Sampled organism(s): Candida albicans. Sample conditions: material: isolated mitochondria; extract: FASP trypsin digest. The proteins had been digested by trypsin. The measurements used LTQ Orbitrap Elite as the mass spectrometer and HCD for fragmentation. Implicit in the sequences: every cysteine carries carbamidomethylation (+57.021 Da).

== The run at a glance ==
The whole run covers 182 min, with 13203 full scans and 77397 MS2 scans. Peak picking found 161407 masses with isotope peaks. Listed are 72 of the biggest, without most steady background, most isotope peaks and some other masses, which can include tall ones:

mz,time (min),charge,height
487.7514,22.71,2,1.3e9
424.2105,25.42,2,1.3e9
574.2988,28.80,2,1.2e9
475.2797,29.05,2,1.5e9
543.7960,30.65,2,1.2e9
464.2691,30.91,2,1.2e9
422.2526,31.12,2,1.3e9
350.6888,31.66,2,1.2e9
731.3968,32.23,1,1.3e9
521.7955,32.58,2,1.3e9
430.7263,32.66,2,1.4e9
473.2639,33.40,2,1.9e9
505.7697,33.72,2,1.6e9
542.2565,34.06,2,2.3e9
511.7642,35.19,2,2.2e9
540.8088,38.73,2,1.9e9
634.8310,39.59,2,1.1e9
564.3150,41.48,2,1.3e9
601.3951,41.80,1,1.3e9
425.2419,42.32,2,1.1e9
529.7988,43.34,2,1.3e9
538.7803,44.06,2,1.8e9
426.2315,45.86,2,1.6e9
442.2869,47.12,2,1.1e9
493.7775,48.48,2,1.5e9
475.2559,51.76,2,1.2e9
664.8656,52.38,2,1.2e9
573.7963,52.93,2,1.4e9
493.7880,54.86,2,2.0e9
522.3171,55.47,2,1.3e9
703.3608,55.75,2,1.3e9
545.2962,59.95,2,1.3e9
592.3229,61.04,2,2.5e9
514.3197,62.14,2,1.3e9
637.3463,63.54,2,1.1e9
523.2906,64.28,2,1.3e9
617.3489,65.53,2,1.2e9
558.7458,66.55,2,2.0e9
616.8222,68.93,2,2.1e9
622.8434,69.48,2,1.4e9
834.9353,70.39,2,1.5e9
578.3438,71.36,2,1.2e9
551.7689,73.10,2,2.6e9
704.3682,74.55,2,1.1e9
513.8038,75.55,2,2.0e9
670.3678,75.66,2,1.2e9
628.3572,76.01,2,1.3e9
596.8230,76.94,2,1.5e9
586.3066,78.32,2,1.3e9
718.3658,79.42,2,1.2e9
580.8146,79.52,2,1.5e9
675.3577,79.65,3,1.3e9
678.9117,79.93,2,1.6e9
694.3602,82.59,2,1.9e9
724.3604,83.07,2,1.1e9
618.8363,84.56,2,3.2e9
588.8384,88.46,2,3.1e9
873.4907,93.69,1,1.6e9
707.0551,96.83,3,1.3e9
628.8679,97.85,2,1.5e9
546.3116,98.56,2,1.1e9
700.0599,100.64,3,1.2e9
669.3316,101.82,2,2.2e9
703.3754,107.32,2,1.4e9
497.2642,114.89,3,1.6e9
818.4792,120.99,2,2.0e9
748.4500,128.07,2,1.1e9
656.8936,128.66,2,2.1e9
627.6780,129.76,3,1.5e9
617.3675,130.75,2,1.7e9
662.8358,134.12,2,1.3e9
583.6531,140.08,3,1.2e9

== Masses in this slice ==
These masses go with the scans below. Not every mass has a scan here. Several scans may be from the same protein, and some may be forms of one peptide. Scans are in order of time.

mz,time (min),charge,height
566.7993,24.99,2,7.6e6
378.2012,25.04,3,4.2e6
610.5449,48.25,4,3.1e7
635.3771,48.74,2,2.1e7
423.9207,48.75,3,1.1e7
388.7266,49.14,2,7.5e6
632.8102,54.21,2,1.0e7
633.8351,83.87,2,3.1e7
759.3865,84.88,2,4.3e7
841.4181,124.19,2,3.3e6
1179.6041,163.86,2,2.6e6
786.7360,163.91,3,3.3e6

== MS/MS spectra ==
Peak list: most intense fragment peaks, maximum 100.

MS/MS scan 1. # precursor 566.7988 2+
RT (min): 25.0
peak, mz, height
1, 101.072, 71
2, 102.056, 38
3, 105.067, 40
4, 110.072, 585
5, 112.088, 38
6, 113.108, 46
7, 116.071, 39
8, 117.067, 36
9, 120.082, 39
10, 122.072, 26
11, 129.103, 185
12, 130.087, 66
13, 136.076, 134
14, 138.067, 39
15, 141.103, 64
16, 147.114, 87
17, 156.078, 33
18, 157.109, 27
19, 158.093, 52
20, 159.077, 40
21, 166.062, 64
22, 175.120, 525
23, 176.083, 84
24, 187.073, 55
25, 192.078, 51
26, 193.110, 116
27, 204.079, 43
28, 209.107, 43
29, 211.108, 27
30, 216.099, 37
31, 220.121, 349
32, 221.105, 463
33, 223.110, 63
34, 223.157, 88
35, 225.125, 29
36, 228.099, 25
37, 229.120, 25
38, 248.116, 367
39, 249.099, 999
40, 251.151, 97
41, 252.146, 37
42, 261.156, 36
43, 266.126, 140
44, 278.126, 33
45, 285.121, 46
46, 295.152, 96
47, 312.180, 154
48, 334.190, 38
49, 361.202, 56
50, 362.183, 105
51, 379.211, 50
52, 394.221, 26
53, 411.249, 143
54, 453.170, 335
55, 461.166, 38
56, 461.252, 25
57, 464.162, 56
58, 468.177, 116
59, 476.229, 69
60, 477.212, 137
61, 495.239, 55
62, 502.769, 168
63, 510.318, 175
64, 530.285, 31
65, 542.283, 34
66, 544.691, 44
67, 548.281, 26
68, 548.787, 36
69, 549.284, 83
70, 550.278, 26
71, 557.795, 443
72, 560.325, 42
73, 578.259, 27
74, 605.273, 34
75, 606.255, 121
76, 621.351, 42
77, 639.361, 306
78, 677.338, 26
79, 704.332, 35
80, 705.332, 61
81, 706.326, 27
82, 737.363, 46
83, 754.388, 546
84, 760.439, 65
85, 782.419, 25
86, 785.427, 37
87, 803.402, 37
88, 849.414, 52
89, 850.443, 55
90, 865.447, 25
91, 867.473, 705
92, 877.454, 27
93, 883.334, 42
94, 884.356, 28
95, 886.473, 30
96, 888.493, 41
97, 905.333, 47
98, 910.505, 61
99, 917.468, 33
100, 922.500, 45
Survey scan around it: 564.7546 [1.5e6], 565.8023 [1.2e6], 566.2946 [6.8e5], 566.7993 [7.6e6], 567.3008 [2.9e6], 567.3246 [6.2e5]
Marked peaks:
ion	m/z
a1	101.07
imm(E)	102.06
imm(H)	110.07
imm(R-NH3)	112.09
y1-H2O	157.11
y1-NH3	158.09
y1	175.12
int HL-CO	223.16
int LD	229.12
b2-H2O	248.12
b2-NH3	249.10
int HL	251.15
b2	266.13
y2-NH3	295.15
y2	312.18
b3-H2O	361.20
b3-NH3	362.18
b3	379.21
y3-NH3	394.22
y3	411.25
b4-H2O	476.23
b4-NH3	477.21
y8++	502.77
y4	510.32
precursor-H2O++	557.80
b5-H2O	605.27
b5-NH3	606.26
y5-H2O	621.35
y5	639.36
y6-NH3	737.36
y6	754.39
b7-H2O	803.40
y7-NH3	850.44
y7	867.47
Leading candidate: QHLDEVVHR (prob. 99%)

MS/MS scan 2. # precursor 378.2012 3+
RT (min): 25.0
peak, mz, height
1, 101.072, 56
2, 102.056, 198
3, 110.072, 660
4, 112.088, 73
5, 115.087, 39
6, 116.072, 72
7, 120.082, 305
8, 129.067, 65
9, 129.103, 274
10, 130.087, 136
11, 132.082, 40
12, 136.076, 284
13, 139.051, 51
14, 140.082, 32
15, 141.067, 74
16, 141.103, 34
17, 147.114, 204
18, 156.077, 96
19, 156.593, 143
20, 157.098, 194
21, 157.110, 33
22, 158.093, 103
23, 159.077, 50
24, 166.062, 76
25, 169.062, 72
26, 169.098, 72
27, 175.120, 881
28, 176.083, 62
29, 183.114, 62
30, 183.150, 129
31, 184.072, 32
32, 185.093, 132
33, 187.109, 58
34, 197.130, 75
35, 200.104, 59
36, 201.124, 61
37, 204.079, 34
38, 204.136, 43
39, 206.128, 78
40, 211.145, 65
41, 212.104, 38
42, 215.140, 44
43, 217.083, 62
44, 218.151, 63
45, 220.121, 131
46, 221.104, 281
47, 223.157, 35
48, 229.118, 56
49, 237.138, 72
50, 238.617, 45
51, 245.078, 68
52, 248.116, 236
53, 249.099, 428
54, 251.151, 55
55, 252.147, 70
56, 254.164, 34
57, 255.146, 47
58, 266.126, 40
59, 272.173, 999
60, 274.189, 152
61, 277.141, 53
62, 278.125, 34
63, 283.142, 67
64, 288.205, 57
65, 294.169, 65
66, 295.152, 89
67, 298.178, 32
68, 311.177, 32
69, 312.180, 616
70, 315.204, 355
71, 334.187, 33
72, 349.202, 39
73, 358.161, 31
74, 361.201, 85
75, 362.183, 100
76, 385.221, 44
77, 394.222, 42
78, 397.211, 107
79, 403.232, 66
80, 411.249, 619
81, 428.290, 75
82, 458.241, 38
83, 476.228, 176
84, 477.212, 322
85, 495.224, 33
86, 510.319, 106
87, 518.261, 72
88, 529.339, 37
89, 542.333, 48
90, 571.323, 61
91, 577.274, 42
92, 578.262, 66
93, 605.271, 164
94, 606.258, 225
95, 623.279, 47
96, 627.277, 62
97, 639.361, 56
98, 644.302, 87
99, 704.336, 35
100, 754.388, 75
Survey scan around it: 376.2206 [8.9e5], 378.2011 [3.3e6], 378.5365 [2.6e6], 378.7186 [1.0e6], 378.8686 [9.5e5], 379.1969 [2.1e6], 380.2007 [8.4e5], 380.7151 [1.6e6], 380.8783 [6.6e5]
The same neutral mass as scan 1, in a different charge state and at about the same time. Recurring here: scan 1's b2, y1, y2, y3, y4, y5 and y6.
Marked peaks:
ion	m/z
a1	101.07
imm(E)	102.06
imm(H)	110.07
imm(R-NH3)	112.09
y2++	156.59
y1-H2O	157.11
y1-NH3	158.09
y1	175.12
int LD-CO	201.12
y3++	206.13
int DE-CO	217.08
int HL-CO	223.16
int LD	229.12
int VH	237.14
b4-H2O++	238.62
int DE	245.08
b2-H2O	248.12
b2-NH3	249.10
int HL	251.15
b2	266.13
y2-H2O	294.17
y2-NH3	295.15
y5-H2O++	311.18
y2	312.18
int LDE	358.16
b3-H2O	361.20
b3-NH3	362.18
y3-NH3	394.22
y3	411.25
b4-H2O	476.23
b4-NH3	477.21
int HLDE	495.22
y4	510.32
b5-H2O	605.27
b5-NH3	606.26
b5	623.28
y5	639.36
b6-H2O	704.34
y6	754.39
Leading candidate: QHLDEVVHR (prob. 99%)

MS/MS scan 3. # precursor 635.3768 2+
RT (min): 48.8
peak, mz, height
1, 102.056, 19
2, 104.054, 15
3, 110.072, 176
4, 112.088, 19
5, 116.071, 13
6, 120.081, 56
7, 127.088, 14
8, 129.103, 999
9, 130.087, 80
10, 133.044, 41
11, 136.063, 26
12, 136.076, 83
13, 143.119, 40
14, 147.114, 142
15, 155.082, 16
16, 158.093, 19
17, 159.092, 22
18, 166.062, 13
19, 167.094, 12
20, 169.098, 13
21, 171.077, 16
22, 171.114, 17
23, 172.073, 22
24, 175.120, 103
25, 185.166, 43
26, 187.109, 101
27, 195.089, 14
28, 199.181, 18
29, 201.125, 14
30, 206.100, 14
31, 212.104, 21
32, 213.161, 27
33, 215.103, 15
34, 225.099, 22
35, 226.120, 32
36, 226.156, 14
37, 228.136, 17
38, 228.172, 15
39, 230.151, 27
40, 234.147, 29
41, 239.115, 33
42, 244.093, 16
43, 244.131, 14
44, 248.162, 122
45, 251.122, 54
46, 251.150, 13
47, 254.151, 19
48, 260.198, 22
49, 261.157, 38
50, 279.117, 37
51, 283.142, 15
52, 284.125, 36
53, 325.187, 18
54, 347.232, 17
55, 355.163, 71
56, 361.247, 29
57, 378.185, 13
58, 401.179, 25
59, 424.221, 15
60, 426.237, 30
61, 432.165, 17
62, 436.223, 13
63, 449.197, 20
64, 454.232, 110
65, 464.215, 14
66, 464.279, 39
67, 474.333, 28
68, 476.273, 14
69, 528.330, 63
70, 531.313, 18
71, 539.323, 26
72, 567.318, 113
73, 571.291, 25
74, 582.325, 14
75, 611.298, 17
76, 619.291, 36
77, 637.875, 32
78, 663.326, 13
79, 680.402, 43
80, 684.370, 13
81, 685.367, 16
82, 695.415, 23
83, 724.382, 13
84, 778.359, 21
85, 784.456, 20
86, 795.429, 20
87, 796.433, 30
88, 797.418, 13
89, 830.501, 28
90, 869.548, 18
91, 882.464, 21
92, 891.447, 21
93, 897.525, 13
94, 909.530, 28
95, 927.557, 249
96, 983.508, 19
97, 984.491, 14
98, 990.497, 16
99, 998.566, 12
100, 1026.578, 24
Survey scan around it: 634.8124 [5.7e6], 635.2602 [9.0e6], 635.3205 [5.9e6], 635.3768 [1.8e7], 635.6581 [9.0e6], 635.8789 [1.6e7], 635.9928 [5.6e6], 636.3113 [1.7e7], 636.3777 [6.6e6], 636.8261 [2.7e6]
Marked peaks:
ion	m/z
imm(E)	102.06
y1-H2O	129.10
y1-NH3	130.09
y1	147.11
a2	187.11
b2	215.10
y2-H2O	230.15
y2	248.16
int PGE	284.13
b3-H2O	325.19
int PGEA	355.16
y3	361.25
int PGEAV	454.23
y9++	464.28
y4	474.33
y10++	528.33
int PGEAVI	567.32
b8	796.43
y8	830.50
y9	927.56
Leading candidate: DVKPGEAVIITK (prob. 99%)

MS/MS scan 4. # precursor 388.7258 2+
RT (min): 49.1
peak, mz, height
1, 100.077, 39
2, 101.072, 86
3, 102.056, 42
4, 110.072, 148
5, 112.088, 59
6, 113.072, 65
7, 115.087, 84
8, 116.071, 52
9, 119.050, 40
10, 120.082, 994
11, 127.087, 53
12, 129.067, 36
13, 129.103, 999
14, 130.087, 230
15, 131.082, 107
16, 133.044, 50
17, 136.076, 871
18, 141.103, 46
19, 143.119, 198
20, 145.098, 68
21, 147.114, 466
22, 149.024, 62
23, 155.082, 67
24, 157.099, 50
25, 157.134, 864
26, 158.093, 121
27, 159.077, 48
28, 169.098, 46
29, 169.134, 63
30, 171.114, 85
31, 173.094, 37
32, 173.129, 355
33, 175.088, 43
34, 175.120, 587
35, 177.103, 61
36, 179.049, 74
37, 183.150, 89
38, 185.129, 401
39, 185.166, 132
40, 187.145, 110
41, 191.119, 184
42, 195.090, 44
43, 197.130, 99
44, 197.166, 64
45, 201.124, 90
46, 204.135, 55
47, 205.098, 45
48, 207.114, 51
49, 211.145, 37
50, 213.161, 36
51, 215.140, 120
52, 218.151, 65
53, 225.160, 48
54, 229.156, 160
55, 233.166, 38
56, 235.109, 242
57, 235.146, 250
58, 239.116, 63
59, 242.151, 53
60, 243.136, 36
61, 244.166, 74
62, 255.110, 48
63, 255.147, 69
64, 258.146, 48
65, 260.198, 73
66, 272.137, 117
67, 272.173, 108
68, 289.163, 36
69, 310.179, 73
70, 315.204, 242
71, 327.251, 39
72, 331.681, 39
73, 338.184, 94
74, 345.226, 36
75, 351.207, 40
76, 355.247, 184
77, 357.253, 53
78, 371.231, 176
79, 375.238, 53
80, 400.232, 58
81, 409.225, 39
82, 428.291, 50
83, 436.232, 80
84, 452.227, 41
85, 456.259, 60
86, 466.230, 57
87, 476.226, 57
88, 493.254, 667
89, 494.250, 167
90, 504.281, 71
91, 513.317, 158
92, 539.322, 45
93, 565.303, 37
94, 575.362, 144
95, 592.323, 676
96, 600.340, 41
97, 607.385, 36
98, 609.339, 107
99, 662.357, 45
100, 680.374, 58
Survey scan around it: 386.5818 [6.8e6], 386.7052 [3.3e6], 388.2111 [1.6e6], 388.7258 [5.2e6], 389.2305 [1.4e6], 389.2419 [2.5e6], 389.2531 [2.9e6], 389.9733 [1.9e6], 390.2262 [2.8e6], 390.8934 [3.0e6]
Marked peaks:
ion	m/z
imm(R-NH3)	112.09
imm(F)	120.08
a2	157.13
y1-NH3	158.09
y1	175.12
b2	185.13
y2-NH3	272.14
y2	289.16
y3	436.23
y4-NH3	476.23
y4	493.25
y5	592.32
Leading candidate: ALVGFNR (prob. 99%)

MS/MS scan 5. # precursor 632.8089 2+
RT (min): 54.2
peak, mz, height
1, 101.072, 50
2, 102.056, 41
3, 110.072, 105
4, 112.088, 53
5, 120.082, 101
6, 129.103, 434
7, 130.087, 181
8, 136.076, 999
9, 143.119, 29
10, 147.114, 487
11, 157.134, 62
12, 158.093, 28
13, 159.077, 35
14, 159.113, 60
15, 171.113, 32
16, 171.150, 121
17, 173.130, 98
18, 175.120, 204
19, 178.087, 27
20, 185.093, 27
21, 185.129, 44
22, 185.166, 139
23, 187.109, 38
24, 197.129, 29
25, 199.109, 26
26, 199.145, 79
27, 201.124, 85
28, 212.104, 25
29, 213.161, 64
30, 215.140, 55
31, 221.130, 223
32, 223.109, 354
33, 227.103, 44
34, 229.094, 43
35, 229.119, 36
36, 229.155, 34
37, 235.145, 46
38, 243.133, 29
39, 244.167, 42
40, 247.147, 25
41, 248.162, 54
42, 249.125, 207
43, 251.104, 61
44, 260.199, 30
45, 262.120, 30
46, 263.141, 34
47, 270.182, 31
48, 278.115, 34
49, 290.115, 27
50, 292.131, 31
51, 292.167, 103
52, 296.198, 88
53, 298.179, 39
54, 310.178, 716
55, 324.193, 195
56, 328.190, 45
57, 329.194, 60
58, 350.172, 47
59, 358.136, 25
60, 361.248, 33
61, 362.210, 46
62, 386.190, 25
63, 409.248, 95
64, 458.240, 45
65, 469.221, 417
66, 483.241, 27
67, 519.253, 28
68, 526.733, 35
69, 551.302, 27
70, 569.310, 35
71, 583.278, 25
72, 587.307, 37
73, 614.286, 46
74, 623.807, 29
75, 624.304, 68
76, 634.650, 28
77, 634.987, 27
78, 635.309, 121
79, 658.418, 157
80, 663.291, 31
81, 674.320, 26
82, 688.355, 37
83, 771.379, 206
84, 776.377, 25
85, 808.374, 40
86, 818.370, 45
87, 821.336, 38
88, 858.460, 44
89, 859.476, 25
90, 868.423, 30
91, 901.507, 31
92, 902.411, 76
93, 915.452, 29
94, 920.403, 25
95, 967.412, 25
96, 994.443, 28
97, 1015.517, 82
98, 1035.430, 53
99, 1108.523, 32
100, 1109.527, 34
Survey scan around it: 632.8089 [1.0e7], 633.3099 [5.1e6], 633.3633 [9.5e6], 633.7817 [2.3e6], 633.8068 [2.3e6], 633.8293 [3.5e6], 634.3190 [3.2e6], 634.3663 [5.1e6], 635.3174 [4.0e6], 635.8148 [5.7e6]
Marked peaks:
ion	m/z
imm(Q)	101.07
imm(E)	102.06
imm(R-NH3)	112.09
imm(F)	120.08
y1-NH3	158.09
y1	175.12
a2	221.13
b2	249.13
b3	362.21
y6++	386.19
precursor-NH3++	623.81
precursor-NH3++ iso1	624.30
y5	674.32
y6	771.38
y7	902.41
y8	1015.52
Leading candidate: TFIMPNQQER as its M+1 isotope (prob. 30%)

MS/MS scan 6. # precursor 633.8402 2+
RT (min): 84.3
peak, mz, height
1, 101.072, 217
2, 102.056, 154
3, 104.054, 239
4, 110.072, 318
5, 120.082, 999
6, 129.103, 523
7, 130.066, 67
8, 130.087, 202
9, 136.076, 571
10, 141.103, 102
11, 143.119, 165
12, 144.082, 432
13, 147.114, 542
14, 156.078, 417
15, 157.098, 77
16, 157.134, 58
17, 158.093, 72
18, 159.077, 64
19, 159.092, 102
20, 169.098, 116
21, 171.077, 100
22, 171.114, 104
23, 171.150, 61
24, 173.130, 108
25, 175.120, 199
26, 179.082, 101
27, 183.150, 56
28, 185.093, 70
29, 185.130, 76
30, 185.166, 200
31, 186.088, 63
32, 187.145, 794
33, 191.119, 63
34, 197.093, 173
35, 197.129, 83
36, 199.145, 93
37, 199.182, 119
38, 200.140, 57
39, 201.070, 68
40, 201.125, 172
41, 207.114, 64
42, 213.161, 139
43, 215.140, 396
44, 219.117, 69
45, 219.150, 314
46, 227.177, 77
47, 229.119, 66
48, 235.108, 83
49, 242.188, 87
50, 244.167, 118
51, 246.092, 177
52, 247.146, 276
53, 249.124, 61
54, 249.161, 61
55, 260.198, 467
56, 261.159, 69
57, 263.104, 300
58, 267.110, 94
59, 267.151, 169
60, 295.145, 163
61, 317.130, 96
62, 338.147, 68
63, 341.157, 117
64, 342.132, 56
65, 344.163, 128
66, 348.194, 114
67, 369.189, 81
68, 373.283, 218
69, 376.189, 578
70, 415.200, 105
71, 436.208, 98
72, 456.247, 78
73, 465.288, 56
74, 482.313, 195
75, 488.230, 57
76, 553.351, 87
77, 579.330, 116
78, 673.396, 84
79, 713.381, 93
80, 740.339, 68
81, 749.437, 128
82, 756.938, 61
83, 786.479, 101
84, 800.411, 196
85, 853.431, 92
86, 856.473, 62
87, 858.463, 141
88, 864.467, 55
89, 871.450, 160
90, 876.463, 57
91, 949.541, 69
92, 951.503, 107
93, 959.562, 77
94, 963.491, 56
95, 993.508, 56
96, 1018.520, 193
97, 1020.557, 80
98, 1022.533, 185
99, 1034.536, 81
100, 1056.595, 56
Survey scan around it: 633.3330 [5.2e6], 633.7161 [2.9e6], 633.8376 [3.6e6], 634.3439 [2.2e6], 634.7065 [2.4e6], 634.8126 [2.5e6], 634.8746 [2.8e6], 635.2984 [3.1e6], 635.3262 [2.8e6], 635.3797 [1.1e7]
Marked peaks:
ion	m/z
imm(F)	120.08
y1-NH3	158.09
y1	175.12
a2	219.15
b2	247.15
y4-NH3	465.29
y4	482.31
y5	553.35
y6	713.38
y7	800.41
y8	871.45
y9	1018.52
Leading candidate: VFFASCAPPIR as its M+2 isotope (prob. 90%)

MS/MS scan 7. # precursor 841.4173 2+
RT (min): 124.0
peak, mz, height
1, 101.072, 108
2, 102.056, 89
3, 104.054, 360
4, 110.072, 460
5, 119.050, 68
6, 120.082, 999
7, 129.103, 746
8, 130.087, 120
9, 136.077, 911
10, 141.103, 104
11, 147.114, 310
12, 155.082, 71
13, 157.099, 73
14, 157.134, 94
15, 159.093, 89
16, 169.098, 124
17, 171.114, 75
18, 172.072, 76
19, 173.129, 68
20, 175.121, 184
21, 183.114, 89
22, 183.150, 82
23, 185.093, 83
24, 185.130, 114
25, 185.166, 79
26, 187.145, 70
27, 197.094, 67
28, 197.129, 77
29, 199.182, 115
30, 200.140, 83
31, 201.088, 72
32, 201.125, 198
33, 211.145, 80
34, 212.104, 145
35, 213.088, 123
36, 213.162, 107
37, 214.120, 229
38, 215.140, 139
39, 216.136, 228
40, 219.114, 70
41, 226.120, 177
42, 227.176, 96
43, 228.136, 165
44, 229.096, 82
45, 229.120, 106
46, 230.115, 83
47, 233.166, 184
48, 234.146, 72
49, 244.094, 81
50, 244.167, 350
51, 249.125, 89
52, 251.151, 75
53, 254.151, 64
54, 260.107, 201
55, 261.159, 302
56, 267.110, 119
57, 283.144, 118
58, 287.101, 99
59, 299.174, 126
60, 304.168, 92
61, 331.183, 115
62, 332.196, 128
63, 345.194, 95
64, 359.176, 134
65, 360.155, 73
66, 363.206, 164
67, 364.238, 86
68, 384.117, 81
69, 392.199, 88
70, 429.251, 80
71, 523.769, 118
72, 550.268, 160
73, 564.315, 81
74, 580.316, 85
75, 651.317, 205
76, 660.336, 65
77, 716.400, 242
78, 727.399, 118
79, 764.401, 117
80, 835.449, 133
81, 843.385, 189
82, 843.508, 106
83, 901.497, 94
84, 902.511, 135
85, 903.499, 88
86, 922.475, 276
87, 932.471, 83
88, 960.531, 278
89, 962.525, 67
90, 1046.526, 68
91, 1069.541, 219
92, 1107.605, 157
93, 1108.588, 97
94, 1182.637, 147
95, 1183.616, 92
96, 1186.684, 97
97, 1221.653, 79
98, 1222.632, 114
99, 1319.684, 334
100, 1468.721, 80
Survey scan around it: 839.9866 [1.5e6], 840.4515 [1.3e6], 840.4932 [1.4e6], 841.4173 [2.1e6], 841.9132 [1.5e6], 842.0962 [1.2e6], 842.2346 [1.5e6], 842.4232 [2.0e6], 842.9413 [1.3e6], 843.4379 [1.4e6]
Marked peaks:
ion	m/z
imm(M)	104.05
imm(F)	120.08
y1-H2O	129.10
y1-NH3	130.09
y1	147.11
b2-NH3	197.09
b2	214.12
y2	261.16
int NGD	287.10
y3	392.20
y5	550.27
y6	651.32
y7	764.40
y9	922.48
y10	1069.54
y11	1182.64
y14	1468.72
Leading candidate: VNNGDLFSALTGTMNK (prob. 99%)

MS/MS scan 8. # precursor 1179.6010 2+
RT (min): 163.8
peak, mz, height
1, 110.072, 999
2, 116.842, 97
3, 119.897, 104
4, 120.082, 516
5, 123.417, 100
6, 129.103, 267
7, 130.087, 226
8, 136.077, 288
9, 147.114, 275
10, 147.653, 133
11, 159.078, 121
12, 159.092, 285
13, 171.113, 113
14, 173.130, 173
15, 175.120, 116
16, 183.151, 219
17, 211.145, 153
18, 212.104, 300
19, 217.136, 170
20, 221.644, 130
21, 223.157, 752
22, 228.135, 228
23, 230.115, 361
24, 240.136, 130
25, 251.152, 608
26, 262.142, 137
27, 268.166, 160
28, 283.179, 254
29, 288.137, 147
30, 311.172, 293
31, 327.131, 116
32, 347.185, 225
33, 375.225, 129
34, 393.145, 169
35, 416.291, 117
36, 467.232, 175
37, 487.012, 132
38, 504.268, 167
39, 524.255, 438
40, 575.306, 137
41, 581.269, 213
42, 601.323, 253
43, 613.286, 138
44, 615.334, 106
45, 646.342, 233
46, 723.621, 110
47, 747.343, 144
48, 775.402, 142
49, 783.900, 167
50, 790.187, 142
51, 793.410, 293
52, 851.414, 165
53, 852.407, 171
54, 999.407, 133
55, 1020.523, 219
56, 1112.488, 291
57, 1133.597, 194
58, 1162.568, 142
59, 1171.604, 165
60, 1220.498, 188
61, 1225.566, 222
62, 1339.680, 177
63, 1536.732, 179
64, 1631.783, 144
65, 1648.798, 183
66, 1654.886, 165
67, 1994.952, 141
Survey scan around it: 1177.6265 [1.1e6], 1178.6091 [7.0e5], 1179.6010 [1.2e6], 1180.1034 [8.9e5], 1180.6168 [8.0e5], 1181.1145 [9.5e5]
Marked peaks:
ion	m/z
imm(H)	110.07
imm(F)	120.08
y1-H2O	129.10
y1-NH3	130.09
y1	147.11
a2	223.16
int IN	228.14
b2	251.15
y2	262.14
b3-H2O	347.19
y3	375.23
y4	504.27
y5	575.31
b5	581.27
b11++	613.29
y6	646.34
y7-H2O	775.40
y7	793.41
b9	999.41
y9	1020.52
b10	1112.49
b11	1225.57
Leading candidate: HINTDSDSELLLNIFAAELDK (prob. 99%)

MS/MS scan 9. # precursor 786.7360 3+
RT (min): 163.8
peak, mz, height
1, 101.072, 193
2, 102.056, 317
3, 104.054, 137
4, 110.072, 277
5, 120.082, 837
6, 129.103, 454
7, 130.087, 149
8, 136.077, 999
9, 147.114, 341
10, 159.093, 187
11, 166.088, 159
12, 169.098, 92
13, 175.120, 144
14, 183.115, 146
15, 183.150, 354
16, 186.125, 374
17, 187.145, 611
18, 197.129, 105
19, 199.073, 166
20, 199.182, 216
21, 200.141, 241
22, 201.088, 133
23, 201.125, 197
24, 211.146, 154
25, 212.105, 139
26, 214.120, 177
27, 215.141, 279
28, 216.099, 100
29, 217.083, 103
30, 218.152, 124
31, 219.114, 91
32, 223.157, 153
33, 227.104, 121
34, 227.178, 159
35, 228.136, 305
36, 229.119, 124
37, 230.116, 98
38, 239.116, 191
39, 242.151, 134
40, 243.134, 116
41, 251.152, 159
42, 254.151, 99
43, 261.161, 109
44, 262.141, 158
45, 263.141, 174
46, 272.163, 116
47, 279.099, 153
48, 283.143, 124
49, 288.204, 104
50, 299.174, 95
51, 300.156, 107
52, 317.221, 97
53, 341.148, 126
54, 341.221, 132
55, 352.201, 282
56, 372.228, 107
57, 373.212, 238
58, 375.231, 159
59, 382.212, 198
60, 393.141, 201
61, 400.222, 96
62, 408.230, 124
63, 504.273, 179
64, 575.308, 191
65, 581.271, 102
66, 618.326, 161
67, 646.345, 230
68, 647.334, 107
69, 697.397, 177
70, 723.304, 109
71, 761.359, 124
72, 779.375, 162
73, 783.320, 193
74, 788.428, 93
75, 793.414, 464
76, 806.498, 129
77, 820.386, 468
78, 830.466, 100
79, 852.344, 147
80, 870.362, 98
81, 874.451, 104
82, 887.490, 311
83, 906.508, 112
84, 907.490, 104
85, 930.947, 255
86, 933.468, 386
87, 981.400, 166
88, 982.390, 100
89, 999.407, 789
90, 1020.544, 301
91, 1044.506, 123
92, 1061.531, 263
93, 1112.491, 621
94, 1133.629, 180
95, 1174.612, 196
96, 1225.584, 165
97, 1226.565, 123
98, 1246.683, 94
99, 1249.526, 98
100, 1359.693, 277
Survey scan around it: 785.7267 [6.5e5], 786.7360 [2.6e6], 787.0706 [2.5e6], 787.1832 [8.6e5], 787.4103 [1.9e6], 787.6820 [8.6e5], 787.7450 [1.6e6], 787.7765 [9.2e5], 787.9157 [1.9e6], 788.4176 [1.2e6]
Same neutral mass as scan 8, at another charge and at about the same time. The peaks in common include that scan's y1, y2, y3, y4, y5, y6, y7 and y9.
Marked peaks:
ion	m/z
imm(E)	102.06
imm(H)	110.07
imm(F)	120.08
y1-H2O	129.10
y1-NH3	130.09
y1	147.11
a2	223.16
b2	251.15
y2	262.14
int LLN	341.22
y3	375.23
y4	504.27
y5	575.31
b5	581.27
y6	646.35
y7	793.41
b8-H2O	852.34
b8	870.36
y8	906.51
b9-H2O	981.40
b9-NH3	982.39
b9	999.41
y9	1020.54
b10	1112.49
y10	1133.63
b11	1225.58
Leading candidate: HINTDSDSELLLNIFAAELDK (prob. 99%)

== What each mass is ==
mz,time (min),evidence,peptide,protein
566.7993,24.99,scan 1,QHLDEVVHR,ADE4
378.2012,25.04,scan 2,QHLDEVVHR,ADE4
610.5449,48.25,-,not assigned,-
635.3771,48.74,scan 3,DVKPGEAVIITK,ADE4
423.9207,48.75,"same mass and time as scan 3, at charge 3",DVKPGEAVIITK,ADE4
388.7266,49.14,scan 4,ALVGFNR,ADE4
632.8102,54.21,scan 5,TFIMPNQQER as its M+1 isotope (only a guess),"ADE4, if the peptide is right"
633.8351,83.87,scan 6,VFFASCAPPIR as its M+2 isotope,ADE4
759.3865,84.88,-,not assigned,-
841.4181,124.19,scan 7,VNNGDLFSALTGTMNK,ADE4
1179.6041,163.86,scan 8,HINTDSDSELLLNIFAAELDK,ADE4
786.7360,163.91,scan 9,HINTDSDSELLLNIFAAELDK,ADE4

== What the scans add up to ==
- Scans 1, 2, 3, 4, 6, 7, 8 and 9: 6 peptides of Amidophosphoribosyltransferase (ADE4, A0A1D8PE37). These scans cover residues 116-145, 151-166, 228-239, 408-418 and 432-438 of its 541 residues. Scan 5 may belong here too.